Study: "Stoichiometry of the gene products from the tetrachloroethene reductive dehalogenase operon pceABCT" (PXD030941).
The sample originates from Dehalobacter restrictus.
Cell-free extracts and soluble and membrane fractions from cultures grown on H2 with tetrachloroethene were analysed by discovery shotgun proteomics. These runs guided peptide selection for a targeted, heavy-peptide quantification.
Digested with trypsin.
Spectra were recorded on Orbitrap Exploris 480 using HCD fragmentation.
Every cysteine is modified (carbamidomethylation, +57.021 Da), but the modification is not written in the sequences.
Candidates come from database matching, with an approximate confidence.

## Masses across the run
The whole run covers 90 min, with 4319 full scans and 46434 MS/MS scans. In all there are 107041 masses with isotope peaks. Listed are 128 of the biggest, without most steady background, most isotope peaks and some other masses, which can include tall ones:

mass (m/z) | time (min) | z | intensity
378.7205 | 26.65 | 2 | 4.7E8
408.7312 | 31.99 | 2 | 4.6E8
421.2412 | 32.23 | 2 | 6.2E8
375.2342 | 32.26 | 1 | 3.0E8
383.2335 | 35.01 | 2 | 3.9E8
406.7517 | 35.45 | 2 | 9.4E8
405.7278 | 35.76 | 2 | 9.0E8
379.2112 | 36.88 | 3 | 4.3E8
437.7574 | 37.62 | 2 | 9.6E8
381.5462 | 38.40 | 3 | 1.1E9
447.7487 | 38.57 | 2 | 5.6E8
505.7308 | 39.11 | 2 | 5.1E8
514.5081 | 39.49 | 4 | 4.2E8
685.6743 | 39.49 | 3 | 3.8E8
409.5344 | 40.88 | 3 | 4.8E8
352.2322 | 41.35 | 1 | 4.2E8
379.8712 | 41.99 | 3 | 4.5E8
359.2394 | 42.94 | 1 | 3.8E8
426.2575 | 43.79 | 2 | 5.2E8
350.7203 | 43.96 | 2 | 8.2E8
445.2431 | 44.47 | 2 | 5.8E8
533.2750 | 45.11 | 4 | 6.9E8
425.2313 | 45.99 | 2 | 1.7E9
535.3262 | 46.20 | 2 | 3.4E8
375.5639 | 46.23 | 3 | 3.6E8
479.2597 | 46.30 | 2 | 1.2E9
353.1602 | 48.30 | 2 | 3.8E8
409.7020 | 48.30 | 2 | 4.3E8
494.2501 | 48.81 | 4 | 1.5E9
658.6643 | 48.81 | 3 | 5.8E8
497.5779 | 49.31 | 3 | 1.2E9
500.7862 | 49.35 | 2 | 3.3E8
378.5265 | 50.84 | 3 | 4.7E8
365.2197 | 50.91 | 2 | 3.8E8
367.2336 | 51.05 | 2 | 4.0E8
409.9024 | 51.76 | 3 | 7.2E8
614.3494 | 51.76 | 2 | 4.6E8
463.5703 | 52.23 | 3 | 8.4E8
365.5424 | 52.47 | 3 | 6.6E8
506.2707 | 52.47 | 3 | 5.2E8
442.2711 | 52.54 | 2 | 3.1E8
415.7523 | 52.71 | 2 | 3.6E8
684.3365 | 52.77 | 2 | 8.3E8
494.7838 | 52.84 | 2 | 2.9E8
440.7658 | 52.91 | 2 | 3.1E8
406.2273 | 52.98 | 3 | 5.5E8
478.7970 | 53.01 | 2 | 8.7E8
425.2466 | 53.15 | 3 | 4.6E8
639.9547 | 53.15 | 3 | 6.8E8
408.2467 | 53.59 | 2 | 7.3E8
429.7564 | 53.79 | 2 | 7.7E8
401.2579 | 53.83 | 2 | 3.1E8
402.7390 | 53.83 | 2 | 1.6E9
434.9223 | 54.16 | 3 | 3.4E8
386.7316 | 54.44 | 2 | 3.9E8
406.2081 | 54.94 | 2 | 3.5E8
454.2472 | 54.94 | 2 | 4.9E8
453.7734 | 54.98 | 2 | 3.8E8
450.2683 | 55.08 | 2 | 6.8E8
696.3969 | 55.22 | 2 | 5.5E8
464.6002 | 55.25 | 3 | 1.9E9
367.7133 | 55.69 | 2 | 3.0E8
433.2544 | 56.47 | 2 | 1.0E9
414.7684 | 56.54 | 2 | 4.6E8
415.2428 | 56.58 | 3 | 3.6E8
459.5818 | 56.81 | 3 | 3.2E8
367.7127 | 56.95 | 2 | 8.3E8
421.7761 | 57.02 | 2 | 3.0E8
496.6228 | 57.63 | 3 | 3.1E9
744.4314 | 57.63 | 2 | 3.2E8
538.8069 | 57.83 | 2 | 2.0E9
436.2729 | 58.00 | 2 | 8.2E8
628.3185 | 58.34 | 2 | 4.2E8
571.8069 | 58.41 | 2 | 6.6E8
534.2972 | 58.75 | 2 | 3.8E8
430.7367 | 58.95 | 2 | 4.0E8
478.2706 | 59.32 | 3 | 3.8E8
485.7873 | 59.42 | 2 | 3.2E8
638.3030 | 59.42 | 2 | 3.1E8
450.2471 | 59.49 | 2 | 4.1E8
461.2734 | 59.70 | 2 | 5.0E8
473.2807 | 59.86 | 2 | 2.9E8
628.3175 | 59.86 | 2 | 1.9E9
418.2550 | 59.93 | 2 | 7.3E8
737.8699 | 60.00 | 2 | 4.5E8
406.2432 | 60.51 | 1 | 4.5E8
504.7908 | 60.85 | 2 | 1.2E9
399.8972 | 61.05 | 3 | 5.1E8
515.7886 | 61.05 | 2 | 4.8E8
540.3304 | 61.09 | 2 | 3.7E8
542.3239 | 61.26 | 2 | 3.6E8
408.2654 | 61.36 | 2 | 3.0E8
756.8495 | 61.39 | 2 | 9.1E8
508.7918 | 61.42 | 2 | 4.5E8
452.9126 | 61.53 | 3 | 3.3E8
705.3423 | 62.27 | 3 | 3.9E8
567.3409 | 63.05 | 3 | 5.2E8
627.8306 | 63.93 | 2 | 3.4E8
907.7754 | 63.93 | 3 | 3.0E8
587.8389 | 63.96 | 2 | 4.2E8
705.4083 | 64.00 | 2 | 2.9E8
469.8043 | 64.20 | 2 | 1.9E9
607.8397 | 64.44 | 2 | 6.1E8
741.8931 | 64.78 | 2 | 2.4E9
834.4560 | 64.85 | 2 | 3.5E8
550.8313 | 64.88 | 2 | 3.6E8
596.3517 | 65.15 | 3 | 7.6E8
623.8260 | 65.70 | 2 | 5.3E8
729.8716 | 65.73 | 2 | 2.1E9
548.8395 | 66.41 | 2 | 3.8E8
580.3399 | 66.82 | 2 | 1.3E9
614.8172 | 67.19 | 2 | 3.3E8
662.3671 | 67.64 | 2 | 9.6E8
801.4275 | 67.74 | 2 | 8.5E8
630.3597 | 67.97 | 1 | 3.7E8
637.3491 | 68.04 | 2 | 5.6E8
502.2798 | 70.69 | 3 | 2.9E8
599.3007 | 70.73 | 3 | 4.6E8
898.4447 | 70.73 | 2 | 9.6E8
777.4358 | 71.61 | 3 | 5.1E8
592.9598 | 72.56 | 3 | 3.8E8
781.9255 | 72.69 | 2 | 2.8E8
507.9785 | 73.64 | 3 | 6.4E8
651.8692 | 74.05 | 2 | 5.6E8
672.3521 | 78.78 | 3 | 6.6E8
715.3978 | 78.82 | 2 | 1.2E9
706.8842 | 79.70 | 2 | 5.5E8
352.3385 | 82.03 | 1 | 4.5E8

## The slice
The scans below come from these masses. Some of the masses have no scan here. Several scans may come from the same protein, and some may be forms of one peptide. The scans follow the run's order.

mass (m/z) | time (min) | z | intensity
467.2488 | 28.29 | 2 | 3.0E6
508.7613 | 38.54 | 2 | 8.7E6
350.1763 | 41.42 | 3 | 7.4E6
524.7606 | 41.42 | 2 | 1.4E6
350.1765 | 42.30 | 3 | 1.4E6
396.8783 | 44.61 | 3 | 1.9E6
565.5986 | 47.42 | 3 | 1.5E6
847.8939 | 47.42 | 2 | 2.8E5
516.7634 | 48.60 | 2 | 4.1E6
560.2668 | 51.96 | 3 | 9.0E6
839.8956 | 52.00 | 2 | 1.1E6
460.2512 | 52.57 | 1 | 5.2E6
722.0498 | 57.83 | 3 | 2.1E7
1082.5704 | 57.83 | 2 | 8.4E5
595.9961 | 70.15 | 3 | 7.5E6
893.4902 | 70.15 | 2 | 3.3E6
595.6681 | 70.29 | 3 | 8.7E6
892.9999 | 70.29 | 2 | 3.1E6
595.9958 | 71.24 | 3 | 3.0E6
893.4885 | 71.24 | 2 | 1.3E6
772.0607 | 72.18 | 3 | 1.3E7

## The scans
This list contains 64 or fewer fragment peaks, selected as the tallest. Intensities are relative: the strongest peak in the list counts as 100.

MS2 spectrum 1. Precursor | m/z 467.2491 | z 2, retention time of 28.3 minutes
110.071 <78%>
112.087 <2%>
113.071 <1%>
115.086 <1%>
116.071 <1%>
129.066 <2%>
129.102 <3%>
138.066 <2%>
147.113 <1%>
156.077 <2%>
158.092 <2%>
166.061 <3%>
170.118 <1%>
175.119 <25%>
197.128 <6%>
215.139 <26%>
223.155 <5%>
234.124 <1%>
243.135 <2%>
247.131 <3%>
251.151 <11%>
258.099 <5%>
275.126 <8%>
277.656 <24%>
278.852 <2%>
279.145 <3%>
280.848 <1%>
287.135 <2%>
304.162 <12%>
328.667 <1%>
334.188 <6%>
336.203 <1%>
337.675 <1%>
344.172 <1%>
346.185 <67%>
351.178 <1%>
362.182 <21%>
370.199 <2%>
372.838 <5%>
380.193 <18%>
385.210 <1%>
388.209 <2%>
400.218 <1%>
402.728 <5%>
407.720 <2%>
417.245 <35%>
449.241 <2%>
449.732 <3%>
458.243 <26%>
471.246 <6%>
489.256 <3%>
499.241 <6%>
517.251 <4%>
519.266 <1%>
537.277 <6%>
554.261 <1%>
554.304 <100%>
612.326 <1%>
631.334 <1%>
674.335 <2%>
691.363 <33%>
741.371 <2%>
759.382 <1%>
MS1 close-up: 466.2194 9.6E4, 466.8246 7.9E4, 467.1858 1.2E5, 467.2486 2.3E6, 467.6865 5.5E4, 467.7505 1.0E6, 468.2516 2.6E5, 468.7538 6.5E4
Top candidate: EIHHIER, 99%
Assignments:
imm H: 110.071
imm R-NH3: 112.087
y1-NH3: 158.092
y1: 175.119
a2: 215.139
internal IH-CO: 223.155
b2: 243.135
internal HH-CO: 247.131
internal IH: 251.151
internal HH: 275.126
y4^2: 277.656
y2-NH3: 287.135
y2: 304.162
y5-NH3^2: 337.675
y5^2: 346.185
b3-H2O: 362.182
b3: 380.193
internal IHH: 388.209
y3-NH3: 400.218
y6^2: 402.728
y3: 417.245
parent-H2O^2: 458.243
a4: 489.256
b4-H2O: 499.241
b4: 517.251
y4-NH3: 537.277
y4: 554.304
b5-H2O: 612.326
y5-NH3: 674.335
y5: 691.363
b6-H2O: 741.371
b6: 759.382

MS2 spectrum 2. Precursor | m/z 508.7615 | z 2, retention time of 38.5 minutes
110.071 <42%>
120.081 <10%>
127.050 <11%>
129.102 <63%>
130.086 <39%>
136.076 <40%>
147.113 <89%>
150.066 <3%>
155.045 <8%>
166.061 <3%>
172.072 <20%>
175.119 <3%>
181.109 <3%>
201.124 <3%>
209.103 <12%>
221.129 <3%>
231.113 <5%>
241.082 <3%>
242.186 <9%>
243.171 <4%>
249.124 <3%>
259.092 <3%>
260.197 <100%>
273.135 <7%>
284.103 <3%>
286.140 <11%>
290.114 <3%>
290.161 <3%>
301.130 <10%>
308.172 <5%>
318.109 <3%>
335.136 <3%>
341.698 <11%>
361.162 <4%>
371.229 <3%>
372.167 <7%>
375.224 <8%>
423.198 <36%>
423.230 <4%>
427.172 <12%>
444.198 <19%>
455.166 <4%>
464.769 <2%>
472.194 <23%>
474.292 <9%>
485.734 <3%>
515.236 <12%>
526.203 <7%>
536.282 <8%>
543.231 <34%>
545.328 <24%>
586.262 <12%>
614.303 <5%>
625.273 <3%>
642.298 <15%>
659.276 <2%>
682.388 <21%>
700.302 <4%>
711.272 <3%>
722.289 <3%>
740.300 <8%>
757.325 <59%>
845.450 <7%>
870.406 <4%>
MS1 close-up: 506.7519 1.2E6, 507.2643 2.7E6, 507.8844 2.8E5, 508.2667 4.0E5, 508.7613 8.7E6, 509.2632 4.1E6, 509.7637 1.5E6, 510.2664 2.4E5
Top candidate: GNYHAVDIK, 99%
Assignments:
imm H: 110.071
y1-H2O: 129.102
y1-NH3: 130.086
imm Y: 136.076
y1: 147.113
b2-NH3: 155.045
b2: 172.072
internal HA-CO: 181.109
internal HA: 209.103
y2-H2O: 242.186
y2-NH3: 243.171
y2: 260.197
internal YH-CO: 273.135
internal AVD: 286.140
internal YH: 301.130
internal HAV: 308.172
b3-NH3: 318.109
b3: 335.136
y6^2: 341.698
internal YHA: 372.167
y3: 375.224
internal HAVD: 423.198
y7^2: 423.230
a4: 444.198
b4-NH3: 455.166
b4: 472.194
y4: 474.292
a5: 515.236
b5-NH3: 526.203
b5: 543.231
y5: 545.328
a6: 614.303
b6-NH3: 625.273
b6: 642.298
y6: 682.388
b7-NH3: 740.300
b7: 757.325
y7: 845.450
b8: 870.406

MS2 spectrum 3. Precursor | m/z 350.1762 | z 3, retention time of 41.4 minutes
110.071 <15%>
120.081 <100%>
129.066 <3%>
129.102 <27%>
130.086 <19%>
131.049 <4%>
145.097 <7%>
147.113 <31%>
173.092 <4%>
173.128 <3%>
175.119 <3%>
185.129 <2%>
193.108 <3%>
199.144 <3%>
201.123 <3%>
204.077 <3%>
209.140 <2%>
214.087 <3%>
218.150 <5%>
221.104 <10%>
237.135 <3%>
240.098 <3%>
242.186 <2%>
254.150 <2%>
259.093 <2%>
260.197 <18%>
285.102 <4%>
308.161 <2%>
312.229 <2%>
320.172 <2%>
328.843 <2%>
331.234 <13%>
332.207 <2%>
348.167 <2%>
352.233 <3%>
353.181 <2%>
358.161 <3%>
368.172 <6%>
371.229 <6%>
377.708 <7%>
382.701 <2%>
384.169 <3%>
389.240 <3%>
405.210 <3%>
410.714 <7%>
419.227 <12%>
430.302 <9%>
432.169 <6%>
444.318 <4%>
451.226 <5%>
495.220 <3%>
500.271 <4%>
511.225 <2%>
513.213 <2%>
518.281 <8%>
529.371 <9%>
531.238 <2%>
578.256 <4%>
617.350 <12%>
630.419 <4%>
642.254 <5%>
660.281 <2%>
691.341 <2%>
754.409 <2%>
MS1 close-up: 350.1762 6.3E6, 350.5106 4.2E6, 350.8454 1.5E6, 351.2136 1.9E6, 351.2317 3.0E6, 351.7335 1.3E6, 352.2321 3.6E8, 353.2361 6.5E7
Top candidate: FM[Oxidation]HVEELK, 99%
Assignments:
imm H: 110.071
imm F: 120.081
y1-H2O: 129.102
y1-NH3: 130.086
y1: 147.113
internal HV-CO: 209.140
internal HV: 237.135
y2-H2O: 242.186
internal EE: 259.093
y2: 260.197
internal M[Oxidation]H: 285.102
parent-CH4SO^3: 328.843
internal VEE: 358.161
b3-CH4SO: 368.172
y3-H2O: 371.229
y6^2: 377.708
internal M[Oxidation]HV: 384.169
y3: 389.240
y7-CH4SO^2: 419.227
b3: 432.169
y7^2: 451.226
internal HVEE: 495.220
y4-H2O: 500.271
internal M[Oxidation]HVE: 513.213
y4: 518.281
b4: 531.238
y5: 617.350
b5: 660.281
y6: 754.409

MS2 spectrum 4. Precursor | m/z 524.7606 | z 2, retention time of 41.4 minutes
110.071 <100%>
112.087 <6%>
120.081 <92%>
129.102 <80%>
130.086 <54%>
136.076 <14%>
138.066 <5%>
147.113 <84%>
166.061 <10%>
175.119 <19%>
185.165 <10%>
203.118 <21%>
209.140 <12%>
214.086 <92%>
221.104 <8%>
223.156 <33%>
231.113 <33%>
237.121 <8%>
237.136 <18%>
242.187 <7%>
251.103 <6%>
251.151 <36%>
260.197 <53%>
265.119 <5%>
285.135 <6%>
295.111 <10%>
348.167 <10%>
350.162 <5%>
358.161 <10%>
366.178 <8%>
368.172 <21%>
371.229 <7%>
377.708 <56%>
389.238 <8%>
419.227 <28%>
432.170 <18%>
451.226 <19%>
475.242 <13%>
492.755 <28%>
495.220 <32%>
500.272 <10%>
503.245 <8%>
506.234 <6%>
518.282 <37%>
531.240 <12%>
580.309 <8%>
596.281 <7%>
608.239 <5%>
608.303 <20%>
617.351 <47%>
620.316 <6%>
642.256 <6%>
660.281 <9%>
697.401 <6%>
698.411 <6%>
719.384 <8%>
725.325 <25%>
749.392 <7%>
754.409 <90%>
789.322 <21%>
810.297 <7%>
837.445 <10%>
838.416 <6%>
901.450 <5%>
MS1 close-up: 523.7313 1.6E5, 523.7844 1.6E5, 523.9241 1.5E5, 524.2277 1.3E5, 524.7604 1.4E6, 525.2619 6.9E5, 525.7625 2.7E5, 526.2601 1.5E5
Same neutral mass as scan 3, at another charge and at about the same time. The peaks in common include scan 3's y1, y2, y3, y4, y5, y6, y6^2 and y7^2.
Top candidate: FM[Oxidation]HVEELK, 99%
Assignments:
imm H: 110.071
imm F: 120.081
y1-H2O: 129.102
y1-NH3: 130.086
y1: 147.113
internal HV-CO: 209.140
b2-CH4SO: 231.113
internal HV: 237.136
y2-H2O: 242.187
y2: 260.197
b2: 295.111
internal HVE-H2O: 348.167
internal VEE: 358.161
internal HVE: 366.178
b3-CH4SO: 368.172
y3-H2O: 371.229
y6^2: 377.708
y3: 389.238
y7-CH4SO^2: 419.227
b3: 432.170
y7^2: 451.226
internal HVEE: 495.220
y4-H2O: 500.272
a4: 503.245
y4: 518.282
b4: 531.240
b5-CH4SO: 596.281
y5: 617.351
b5: 660.281
b6-CH4SO: 725.325
y6: 754.409
b6: 789.322
y7-CH4SO: 837.445
y7: 901.450

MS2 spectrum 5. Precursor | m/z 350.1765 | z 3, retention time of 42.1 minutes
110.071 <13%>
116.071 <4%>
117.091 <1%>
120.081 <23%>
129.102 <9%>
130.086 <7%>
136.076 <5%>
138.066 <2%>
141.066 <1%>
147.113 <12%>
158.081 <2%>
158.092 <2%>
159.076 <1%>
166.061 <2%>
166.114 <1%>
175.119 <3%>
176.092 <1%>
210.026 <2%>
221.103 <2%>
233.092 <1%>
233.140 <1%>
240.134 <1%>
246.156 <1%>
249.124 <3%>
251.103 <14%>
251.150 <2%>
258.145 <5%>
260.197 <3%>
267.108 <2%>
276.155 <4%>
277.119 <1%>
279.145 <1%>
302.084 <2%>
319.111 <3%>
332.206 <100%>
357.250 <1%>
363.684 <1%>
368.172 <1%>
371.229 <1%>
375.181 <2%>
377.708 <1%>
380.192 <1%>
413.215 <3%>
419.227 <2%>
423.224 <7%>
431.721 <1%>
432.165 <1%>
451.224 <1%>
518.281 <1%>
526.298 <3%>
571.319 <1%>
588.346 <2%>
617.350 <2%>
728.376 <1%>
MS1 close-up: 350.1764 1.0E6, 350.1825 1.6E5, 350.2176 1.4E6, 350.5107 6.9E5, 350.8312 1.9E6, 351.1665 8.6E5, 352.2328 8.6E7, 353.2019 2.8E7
Same precursor as scan 3. Shared peaks include that scan's b3, y1, y2, y4, y5, y6^2 and y7^2.
Top candidate: FM[Oxidation]HVEELK, 99%
Assignments:
imm H: 110.071
imm F: 120.081
y1-H2O: 129.102
y1-NH3: 130.086
y1: 147.113
y2: 260.197
b3-CH4SO: 368.172
y3-H2O: 371.229
y6^2: 377.708
y7-CH4SO^2: 419.227
b3: 432.165
y7^2: 451.224
y4: 518.281
y5: 617.350

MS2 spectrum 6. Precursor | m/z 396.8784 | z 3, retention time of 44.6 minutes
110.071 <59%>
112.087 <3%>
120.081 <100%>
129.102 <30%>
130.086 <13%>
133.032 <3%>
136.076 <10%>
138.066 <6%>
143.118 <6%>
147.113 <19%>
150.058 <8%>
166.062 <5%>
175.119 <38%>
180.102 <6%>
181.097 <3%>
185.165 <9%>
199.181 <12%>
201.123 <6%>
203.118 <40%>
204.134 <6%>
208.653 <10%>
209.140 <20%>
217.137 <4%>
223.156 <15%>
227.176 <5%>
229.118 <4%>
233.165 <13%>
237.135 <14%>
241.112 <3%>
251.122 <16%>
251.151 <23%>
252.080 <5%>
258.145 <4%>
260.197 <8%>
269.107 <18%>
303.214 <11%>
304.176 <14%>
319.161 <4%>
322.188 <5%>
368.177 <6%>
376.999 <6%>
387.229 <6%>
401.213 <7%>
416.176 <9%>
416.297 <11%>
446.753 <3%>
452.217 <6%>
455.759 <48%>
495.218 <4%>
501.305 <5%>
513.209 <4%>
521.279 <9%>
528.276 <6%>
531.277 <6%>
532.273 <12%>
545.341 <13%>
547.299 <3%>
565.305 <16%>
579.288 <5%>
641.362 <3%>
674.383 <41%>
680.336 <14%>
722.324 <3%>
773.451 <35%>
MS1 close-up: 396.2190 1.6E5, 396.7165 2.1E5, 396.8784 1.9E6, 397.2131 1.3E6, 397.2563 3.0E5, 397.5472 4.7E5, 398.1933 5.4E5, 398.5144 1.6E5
Top candidate: FMHVEELKR, 99%
Assignments:
imm H: 110.071
imm R-NH3: 112.087
imm F: 120.081
y1: 175.119
internal VE-CO: 201.123
y3^2: 208.653
internal HV-CO: 209.140
internal VE: 229.118
internal HV: 237.135
internal MH-CO: 241.112
a2: 251.122
internal MH: 269.107
y2: 303.214
y7^3: 304.176
internal MHV: 368.177
y6^2: 387.229
b3: 416.176
y3: 416.297
y7-H2O^2: 446.753
y7^2: 455.759
internal HVEE: 495.218
y8^2: 521.279
y4: 545.341
y5: 674.383
y6: 773.451

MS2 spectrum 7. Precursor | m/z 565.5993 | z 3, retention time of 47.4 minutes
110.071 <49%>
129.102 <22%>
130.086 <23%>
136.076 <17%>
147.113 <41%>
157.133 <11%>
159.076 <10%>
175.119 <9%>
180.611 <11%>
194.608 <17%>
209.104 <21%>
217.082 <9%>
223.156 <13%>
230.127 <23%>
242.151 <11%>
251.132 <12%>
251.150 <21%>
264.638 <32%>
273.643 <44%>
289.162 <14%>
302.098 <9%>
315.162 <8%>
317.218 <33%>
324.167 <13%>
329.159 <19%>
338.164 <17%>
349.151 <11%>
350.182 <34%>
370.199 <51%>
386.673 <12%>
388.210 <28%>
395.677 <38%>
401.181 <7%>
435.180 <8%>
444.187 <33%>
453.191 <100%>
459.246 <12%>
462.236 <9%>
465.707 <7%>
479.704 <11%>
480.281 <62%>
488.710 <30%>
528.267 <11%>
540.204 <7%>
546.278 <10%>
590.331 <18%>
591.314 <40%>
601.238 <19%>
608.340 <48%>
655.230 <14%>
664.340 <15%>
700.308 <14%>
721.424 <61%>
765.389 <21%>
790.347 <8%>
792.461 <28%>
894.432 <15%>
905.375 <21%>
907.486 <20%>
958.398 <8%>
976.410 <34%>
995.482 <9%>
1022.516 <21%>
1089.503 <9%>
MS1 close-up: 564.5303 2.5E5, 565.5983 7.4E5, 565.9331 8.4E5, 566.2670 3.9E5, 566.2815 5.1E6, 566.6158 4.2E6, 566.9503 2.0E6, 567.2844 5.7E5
Top candidate: AHGTSM[Oxidation]VTETVFENR, 99%
Assignments:
imm H: 110.071
y1: 175.119
b2: 209.104
y2: 289.162
b8^2: 401.181
b9^2: 465.707
b6: 601.238
y5: 664.340
b7: 700.308
y6: 765.389
y7: 894.432
y8: 995.482
Probably co-isolated: HIHASEDDALQYGIK, charge 3, m/z 566.28; its peaks: y1 147.113, b2 251.150, y3 317.218, b3 388.210, b4 459.246, y4 480.281, b5 546.278, y5 608.340, y6 721.424, b7 790.347, y7 792.461, b8 905.375, y8 907.486, b9 976.410, y9 1022.516, b10 1089.503

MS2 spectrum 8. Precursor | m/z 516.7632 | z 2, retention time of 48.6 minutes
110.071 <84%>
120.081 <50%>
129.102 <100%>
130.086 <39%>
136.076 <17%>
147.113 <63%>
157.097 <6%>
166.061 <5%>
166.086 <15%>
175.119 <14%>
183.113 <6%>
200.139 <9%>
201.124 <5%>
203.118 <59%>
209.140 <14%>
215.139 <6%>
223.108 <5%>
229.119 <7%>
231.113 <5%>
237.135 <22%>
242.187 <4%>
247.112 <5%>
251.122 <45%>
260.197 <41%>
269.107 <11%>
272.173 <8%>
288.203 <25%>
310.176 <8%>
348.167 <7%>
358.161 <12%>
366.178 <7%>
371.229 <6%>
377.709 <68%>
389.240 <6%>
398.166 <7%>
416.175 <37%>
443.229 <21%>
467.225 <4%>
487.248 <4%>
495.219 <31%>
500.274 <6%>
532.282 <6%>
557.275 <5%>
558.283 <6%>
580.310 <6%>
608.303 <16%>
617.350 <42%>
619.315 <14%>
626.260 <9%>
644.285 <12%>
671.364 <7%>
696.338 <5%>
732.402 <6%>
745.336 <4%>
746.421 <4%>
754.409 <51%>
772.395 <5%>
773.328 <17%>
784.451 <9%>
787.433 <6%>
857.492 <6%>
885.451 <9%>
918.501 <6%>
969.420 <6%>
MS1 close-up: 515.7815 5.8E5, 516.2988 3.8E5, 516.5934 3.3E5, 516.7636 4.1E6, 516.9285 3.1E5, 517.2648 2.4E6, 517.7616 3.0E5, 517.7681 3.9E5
Compared with scan 4, this peptide measures about 15.99 Da lighter. The peaks in common include scan 4's y1, y2, y3, y5, y6 and y6^2. Moved by the same mass, divided by the ion's charge: scan 4's b3 to 416.175, b5 to 644.285, b6 to 773.328, y7 to 885.451, y7^2 to 443.229.
Top candidate: FMHVEELK, 99%
Assignments:
imm H: 110.071
imm F: 120.081
y1-H2O: 129.102
y1-NH3: 130.086
y1: 147.113
internal VE-CO: 201.124
internal HV-CO: 209.140
internal VE: 229.119
internal HV: 237.135
y2-H2O: 242.187
a2: 251.122
y2: 260.197
internal MH: 269.107
internal HVE-H2O: 348.167
internal VEE: 358.161
internal HVE: 366.178
y3-H2O: 371.229
y6^2: 377.709
y3: 389.240
b3-H2O: 398.166
b3: 416.175
y7^2: 443.229
internal HVEE: 495.219
y4-H2O: 500.274
y5: 617.350
b5: 644.285
a6: 745.336
y6: 754.409
b6: 773.328
y7: 885.451

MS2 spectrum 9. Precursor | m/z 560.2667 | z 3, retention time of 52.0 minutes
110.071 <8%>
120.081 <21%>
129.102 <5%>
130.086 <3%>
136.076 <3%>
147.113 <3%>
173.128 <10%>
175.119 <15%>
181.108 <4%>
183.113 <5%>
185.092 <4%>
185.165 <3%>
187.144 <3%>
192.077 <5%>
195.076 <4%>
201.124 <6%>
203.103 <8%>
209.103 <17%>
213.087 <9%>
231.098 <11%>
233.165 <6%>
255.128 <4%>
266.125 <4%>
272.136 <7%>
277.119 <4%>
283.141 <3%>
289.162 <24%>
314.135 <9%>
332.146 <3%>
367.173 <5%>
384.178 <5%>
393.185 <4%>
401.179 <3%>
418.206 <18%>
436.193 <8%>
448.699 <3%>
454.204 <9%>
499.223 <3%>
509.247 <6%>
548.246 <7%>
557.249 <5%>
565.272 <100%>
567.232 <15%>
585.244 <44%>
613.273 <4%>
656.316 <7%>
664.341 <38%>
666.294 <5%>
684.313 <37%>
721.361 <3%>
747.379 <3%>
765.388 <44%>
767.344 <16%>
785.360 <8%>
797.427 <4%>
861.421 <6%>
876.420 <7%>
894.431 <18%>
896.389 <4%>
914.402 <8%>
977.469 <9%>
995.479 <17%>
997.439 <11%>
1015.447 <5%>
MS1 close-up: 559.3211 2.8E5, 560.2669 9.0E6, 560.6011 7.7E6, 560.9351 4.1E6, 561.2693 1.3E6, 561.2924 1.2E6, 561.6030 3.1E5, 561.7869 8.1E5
Against scan 7, this peptide measures about 16.00 Da lighter. Shared peaks include that scan's b2, y1, y2, y5, y6, y7 and y8. Moved by the same mass, divided by the ion's charge: scan 7's b6 to 585.244, b7 to 684.313, b8^2 to 393.185.
Top candidate: AHGTSMVTETVFENR, 99%
Assignments:
imm H: 110.071
imm F: 120.081
internal VT-CO: 173.128
y1: 175.119
a2: 181.108
internal VT-H2O: 183.113
internal VT: 201.124
internal TE-CO: 203.103
b2: 209.103
internal TE-H2O: 213.087
internal TE: 231.098
b3: 266.125
y2-NH3: 272.136
internal FE: 277.119
y4^2: 283.141
y2: 289.162
internal TET-H2O: 314.135
internal TET: 332.146
b4: 367.173
b8-H2O^2: 384.178
b8^2: 393.185
y3-NH3: 401.179
y3: 418.206
b5-H2O: 436.193
b9-H2O^2: 448.699
b5: 454.204
b10-H2O^2: 499.223
y4-NH3: 548.246
a6: 557.249
y4: 565.272
b6-H2O: 567.232
b6: 585.244
a7: 656.316
y5: 664.341
b7: 684.313
y6-H2O: 747.379
y6: 765.388
b8-H2O: 767.344
b8: 785.360
y7-H2O: 876.420
y7: 894.431
b9-H2O: 896.389
b9: 914.402
y8-H2O: 977.469
y8: 995.479
b10-H2O: 997.439
b10: 1015.447

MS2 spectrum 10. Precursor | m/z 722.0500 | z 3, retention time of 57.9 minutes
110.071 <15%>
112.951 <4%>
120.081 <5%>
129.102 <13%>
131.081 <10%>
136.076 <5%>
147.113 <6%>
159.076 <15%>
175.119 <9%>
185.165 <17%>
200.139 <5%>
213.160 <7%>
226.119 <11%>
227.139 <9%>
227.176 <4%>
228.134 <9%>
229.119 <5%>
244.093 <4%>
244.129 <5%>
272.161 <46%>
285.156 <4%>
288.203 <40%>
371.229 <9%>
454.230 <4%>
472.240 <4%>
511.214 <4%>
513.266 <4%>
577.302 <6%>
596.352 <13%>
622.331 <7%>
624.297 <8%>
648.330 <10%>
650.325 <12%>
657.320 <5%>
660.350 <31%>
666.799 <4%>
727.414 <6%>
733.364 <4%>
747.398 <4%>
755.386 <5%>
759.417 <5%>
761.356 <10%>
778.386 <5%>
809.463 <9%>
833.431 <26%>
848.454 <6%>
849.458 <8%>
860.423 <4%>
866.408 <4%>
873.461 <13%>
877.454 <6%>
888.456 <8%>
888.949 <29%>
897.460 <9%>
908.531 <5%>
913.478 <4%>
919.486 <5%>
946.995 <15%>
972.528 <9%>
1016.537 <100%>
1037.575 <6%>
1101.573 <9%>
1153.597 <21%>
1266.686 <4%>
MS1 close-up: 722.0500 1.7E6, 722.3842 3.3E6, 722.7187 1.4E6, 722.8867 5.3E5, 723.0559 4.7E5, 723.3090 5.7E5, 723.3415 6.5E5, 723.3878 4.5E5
Top candidate: SAIVQGVENLHPATVSASDLR, 99%
Assignments:
imm H: 110.071
a2: 131.081
b2: 159.076
y1: 175.119
internal IV-CO: 185.165
internal VQ-CO: 200.139
internal IV: 213.160
internal VQ: 228.134
internal VE: 229.119
internal EN: 244.093
b3: 272.161
internal VQG: 285.156
y2: 288.203
b4: 371.229
y11^2: 577.302
y6: 648.330
y7: 747.398
y14^2: 755.386
y16^2: 833.431
y8: 848.454
y17-H2O^2: 888.456
y17-NH3^2: 888.949
y17^2: 897.460
y9: 919.486
y18^2: 946.995
y10: 1016.537
y11: 1153.597
y12: 1266.686

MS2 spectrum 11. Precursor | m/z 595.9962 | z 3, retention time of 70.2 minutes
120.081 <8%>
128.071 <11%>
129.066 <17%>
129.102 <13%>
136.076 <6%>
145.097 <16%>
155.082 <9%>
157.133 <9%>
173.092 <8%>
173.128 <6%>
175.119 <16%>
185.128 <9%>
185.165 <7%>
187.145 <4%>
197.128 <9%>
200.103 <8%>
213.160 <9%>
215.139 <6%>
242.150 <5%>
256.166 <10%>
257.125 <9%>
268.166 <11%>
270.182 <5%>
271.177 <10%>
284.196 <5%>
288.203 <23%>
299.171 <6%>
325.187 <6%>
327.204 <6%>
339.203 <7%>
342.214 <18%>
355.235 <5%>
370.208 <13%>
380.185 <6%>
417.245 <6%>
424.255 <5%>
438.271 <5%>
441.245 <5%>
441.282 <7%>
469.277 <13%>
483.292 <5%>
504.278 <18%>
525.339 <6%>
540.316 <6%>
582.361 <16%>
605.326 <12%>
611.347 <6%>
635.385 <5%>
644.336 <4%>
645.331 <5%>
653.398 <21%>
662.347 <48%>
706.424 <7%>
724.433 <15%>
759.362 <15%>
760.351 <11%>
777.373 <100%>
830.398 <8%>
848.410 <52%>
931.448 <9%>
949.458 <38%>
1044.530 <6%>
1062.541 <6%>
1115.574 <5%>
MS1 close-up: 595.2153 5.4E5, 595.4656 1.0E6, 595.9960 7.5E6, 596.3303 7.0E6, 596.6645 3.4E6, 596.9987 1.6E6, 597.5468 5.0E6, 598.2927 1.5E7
Top candidate: AGAGLVLAALTAN[Deamidated]GTSEIR, 99%
Assignments:
b2: 129.066
internal TA-CO: 145.097
internal TA-H2O: 155.082
internal LA-CO: 157.133
internal TA: 173.092
y1: 175.119
internal LA: 185.128
internal LV-CO: 185.165
internal LT-CO: 187.145
internal LT-H2O: 197.128
b3: 200.103
internal LV: 213.160
internal LT: 215.139
internal AGL: 242.150
internal LAA: 256.166
b4: 257.125
internal GLV: 270.182
y2-NH3: 271.177
internal VLA: 284.196
y2: 288.203
internal GAGL: 299.171
a5: 342.214
internal VLAA: 355.235
b5: 370.208
y7-H2O^2: 380.185
y3: 417.245
a6: 441.282
b6: 469.277
y4: 504.278
b7: 582.361
y5: 605.326
b8-H2O: 635.385
y6-H2O: 644.336
b8: 653.398
y6: 662.347
b9-H2O: 706.424
b9: 724.433
y7-H2O: 759.362
y7-NH3: 760.351
y7: 777.373
y8-H2O: 830.398
y8: 848.410
y9-H2O: 931.448
y9: 949.458
y10-H2O: 1044.530
y10: 1062.541
y11-H2O: 1115.574

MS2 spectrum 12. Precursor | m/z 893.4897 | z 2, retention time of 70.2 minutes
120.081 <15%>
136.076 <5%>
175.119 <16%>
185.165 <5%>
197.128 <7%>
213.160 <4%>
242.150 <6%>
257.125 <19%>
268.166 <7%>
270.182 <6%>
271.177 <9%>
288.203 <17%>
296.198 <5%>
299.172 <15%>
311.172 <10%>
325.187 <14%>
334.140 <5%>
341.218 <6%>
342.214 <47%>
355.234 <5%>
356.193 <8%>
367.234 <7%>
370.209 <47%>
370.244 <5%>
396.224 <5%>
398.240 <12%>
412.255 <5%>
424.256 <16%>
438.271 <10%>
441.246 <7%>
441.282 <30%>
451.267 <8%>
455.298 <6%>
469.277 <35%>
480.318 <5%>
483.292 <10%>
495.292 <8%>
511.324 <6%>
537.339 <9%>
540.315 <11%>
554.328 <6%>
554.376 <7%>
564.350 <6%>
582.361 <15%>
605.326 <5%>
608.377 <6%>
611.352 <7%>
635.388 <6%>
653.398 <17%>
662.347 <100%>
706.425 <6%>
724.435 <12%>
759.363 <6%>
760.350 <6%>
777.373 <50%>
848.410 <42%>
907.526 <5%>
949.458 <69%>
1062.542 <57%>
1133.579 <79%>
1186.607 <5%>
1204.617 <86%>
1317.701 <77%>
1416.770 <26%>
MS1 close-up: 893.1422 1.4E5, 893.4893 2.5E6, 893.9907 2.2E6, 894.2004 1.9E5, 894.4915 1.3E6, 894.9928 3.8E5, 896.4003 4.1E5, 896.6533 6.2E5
Same neutral mass as scan 11, in a different charge state and at about the same time. Shared peaks include that scan's y1, y2, y5, y6, y7, y8, y9 and y10.
Top candidate: AGAGLVLAALTAN[Deamidated]GTSEIR, 99%
Assignments:
y1: 175.119
internal LV-CO: 185.165
internal LV: 213.160
internal AGL: 242.150
b4: 257.125
internal GLV: 270.182
y2-NH3: 271.177
y2: 288.203
internal GAGL: 299.172
internal AGLV: 341.218
a5: 342.214
internal VLAA: 355.234
b5: 370.209
a6: 441.282
b6-H2O: 451.267
b6: 469.277
b7-H2O: 564.350
b7: 582.361
y5: 605.326
b8-H2O: 635.388
b8: 653.398
y6: 662.347
b9-H2O: 706.425
b9: 724.435
y7-H2O: 759.363
y7-NH3: 760.350
y7: 777.373
y8: 848.410
y9: 949.458
y10: 1062.542
y11: 1133.579
y12-H2O: 1186.607
y12: 1204.617
y13: 1317.701
y14: 1416.770

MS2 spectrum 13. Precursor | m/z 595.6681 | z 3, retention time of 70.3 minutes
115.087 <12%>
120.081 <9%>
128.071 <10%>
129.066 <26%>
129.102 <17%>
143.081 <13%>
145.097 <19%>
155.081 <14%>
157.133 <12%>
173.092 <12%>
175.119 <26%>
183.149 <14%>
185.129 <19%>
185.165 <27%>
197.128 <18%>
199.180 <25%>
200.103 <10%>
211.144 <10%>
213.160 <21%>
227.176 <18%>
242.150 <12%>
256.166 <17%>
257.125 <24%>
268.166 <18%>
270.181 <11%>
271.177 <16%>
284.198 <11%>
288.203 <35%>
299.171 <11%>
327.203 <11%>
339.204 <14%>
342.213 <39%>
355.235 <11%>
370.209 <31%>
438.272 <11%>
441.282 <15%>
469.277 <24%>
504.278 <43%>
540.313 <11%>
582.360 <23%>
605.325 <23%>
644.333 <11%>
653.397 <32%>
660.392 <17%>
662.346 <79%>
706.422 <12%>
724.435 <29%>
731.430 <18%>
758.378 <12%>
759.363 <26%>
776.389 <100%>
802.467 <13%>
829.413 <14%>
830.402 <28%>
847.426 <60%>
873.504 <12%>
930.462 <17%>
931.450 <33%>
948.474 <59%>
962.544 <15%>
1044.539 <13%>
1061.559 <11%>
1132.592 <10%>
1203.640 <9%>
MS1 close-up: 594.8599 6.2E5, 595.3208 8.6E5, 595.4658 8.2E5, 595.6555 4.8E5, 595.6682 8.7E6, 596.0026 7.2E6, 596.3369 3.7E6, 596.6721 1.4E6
Compared with scan 12, this peptide measures about 0.98 Da lighter. Shared peaks include that scan's b6, b7, b8, b9, y1, y2, y5 and y6. Shifted by that mass: that scan's y7 to 776.389, y8 to 847.426, y9 to 948.474, y10 to 1061.559, y11 to 1132.592.
Top candidate: AGAGLVLAALTANGTSEIR, 99%
Assignments:
internal AA-CO: 115.087
b2: 129.066
internal AA: 143.081
internal TA-CO: 145.097
internal TA-H2O: 155.081
internal LA-CO: 157.133
internal TA: 173.092
y1: 175.119
internal LA: 185.129
b3: 200.103
internal AGL: 242.150
internal LAA: 256.166
b4: 257.125
internal GLV: 270.181
y2-NH3: 271.177
internal VLA: 284.198
y2: 288.203
internal GAGL: 299.171
a5: 342.213
internal VLAA: 355.235
b5: 370.209
a6: 441.282
b6: 469.277
y4: 504.278
b7: 582.360
y5: 605.325
y6-H2O: 644.333
b8: 653.397
y6: 662.346
b9-H2O: 706.422
b9: 724.435
y7-H2O: 758.378
y7-NH3: 759.363
y7: 776.389
y8-H2O: 829.413
y8-NH3: 830.402
y8: 847.426
y9-H2O: 930.462
y9-NH3: 931.450
y9: 948.474
y10-NH3: 1044.539
y10: 1061.559
y11: 1132.592
y12: 1203.640
Probably co-isolated: LVNTPDEAAAAAAEILSK, charge 3, m/z 595.32; its peaks: b2 213.160, b3 327.203, y6 660.392, y7 731.430, y8 802.467, y9 873.504

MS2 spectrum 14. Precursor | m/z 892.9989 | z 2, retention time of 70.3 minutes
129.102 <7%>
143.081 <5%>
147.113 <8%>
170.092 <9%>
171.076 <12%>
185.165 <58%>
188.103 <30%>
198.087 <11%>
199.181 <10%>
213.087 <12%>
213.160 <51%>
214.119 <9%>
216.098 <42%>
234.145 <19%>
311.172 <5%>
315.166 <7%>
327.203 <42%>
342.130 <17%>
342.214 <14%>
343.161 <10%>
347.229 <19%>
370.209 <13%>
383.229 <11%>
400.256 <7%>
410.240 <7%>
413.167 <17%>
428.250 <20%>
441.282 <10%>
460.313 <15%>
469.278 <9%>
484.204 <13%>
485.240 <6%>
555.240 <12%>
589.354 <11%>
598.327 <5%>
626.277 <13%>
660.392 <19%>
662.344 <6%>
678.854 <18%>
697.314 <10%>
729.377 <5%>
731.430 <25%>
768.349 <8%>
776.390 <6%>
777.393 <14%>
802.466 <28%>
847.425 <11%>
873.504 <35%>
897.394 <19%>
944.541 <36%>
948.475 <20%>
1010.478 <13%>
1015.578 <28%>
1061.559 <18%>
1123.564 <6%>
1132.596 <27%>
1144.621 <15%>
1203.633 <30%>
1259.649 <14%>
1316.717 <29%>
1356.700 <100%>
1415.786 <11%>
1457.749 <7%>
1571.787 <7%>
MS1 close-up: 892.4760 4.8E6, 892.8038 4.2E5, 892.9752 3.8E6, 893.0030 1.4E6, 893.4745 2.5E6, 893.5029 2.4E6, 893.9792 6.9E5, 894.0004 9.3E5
The same neutral mass as scan 13, at another charge and at about the same time. Recurring here: scan 13's b6, y6, y7, y8, y9, y10, y11 and y12.
Top candidate: AGAGLVLAALTANGTSEIR, 99%
Assignments:
a5: 342.214
b5: 370.209
a6: 441.282
b6: 469.278
y6: 662.344
y7: 776.390
y8: 847.425
y9: 948.475
y10: 1061.559
y11: 1132.596
y12: 1203.633
y13: 1316.717
y14: 1415.786
Probably co-isolated: LVNTPDEAAAAAAEILSK, charge 2, m/z 892.48; its peaks: y1 147.113, b2 213.160, y2 234.145, b3 327.203, y3 347.229, b4 428.250, y4 460.313, y5 589.354, y6 660.392, y7 731.430, y8 802.466, y9 873.504, y10 944.541, y11 1015.578, y12 1144.621, y13 1259.649, y14 1356.700, y15 1457.749, y16 1571.787

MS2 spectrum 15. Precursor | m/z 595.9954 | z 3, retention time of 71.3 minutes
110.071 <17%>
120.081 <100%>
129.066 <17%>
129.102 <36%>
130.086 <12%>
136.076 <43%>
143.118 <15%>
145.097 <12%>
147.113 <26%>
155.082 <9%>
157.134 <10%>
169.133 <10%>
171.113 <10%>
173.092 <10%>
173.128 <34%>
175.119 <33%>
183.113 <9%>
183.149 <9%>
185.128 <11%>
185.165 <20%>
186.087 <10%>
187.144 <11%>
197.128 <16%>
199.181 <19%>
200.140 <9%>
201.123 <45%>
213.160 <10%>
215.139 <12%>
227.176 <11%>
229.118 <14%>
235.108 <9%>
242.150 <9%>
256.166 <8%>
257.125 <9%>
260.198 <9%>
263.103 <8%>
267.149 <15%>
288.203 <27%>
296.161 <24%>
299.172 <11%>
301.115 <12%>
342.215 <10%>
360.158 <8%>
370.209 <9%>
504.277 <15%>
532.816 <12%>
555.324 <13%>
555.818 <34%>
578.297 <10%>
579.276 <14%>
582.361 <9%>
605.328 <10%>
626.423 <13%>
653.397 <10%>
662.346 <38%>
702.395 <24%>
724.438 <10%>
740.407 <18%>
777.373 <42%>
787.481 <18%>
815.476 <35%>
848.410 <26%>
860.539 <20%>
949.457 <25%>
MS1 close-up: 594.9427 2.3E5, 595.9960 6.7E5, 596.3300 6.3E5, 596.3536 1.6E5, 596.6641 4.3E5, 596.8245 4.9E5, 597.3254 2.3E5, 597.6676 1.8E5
Same neutral mass as scan 12, at another charge. Recurring here: scan 12's b9, y1, y2, y5, y6, y7, y8 and y9.
Top candidate: AGAGLVLAALTAN[Deamidated]GTSEIR, 99%
Assignments:
b2: 129.066
y1: 175.119
internal GAG: 186.087
internal AGL: 242.150
internal LAA: 256.166
b4: 257.125
y2: 288.203
internal GAGL: 299.172
a5: 342.215
b5: 370.209
y4: 504.277
b7: 582.361
y5: 605.328
b8: 653.397
y6: 662.346
b9: 724.438
y7: 777.373
y8: 848.410
y9: 949.457

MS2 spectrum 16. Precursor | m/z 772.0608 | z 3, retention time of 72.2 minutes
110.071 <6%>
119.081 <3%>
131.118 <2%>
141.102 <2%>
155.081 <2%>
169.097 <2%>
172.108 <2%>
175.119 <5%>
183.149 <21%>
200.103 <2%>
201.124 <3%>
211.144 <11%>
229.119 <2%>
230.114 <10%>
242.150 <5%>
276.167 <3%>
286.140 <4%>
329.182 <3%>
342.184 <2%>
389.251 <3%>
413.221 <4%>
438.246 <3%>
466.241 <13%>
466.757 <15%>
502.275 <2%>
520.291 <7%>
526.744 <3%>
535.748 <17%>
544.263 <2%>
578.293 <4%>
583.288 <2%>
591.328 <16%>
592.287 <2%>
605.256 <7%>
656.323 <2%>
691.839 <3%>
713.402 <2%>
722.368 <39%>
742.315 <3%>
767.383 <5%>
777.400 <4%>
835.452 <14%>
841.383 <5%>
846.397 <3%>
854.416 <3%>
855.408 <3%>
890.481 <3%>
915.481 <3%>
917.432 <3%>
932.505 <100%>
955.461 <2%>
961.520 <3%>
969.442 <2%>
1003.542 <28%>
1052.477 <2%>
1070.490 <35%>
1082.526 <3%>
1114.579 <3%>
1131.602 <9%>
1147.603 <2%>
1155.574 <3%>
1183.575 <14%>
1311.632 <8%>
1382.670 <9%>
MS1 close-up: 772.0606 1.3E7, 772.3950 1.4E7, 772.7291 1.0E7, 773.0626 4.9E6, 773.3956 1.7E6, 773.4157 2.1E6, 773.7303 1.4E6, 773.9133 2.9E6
Top candidate: TQVHPGFSTDLQAPIMAMLTR, 99%
Assignments:
imm H: 110.071
internal AP-CO: 141.102
internal PG: 155.081
internal AP: 169.097
internal QA-CO: 172.108
y1: 175.119
internal PI-CO: 183.149
internal QA: 200.103
internal DL-CO: 201.124
internal PI: 211.144
internal DL: 229.119
b2: 230.114
internal LQ: 242.150
y2: 276.167
b3: 329.182
internal PIM: 342.184
y3: 389.251
internal APIM: 413.221
a4: 438.246
b4: 466.241
y8^2: 466.757
y9^2: 502.275
y4: 520.291
b10-H2O^2: 526.744
b10^2: 535.748
internal PIMAM: 544.263
b11-H2O^2: 583.288
y5: 591.328
b11^2: 592.287
internal PGFSTD: 605.256
b12^2: 656.323
b13^2: 691.839
y6: 722.368
b7: 767.383
y7: 835.452
b8: 854.416
y8-NH3: 915.481
y8: 932.505
b9: 955.461
y9: 1003.542
b10-H2O: 1052.477
b10: 1070.490
y10-NH3: 1114.579
y10: 1131.602
a11: 1155.574
b11: 1183.575
b12: 1311.632
b13: 1382.670

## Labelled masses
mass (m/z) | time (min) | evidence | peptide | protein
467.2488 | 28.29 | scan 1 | EIHHIER | murA
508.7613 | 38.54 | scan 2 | GNYHAVDIK | murA
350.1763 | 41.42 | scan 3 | FM[Oxidation]HVEELK | murA
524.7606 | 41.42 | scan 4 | FM[Oxidation]HVEELK | murA
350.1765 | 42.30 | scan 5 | FM[Oxidation]HVEELK | murA
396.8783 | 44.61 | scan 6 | FMHVEELKR | murA
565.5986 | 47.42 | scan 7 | AHGTSM[Oxidation]VTETVFENR | murA
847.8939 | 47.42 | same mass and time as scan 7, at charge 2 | AHGTSM[Oxidation]VTETVFENR | murA
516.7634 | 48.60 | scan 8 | FMHVEELK | murA
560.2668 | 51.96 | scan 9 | AHGTSMVTETVFENR | murA
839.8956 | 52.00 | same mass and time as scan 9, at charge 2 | AHGTSMVTETVFENR | murA
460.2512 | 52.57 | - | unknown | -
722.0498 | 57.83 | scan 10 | SAIVQGVENLHPATVSASDLR | murA
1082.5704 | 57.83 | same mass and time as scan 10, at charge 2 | SAIVQGVENLHPATVSASDLR | murA
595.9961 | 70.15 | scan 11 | AGAGLVLAALTAN[Deamidated]GTSEIR | murA
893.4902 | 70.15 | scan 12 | AGAGLVLAALTAN[Deamidated]GTSEIR | murA
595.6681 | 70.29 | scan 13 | AGAGLVLAALTANGTSEIR | murA
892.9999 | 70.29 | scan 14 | AGAGLVLAALTANGTSEIR | murA
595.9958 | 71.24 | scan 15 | AGAGLVLAALTAN[Deamidated]GTSEIR | murA
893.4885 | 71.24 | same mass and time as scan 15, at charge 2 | AGAGLVLAALTAN[Deamidated]GTSEIR | murA
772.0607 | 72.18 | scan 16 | TQVHPGFSTDLQAPIMAMLTR | murA

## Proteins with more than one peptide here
- Scans 1, 2, 3, 4, 5, 6, 7, 8, 9, 10, 11, 12, 13, 14, 15 and 16: 8 peptides of UDP-N-acetylglucosamine 1-carboxyvinyltransferase (murA, A0A857DKA5). These scans cover residues 286-339 and 350-396 of its 416 residues.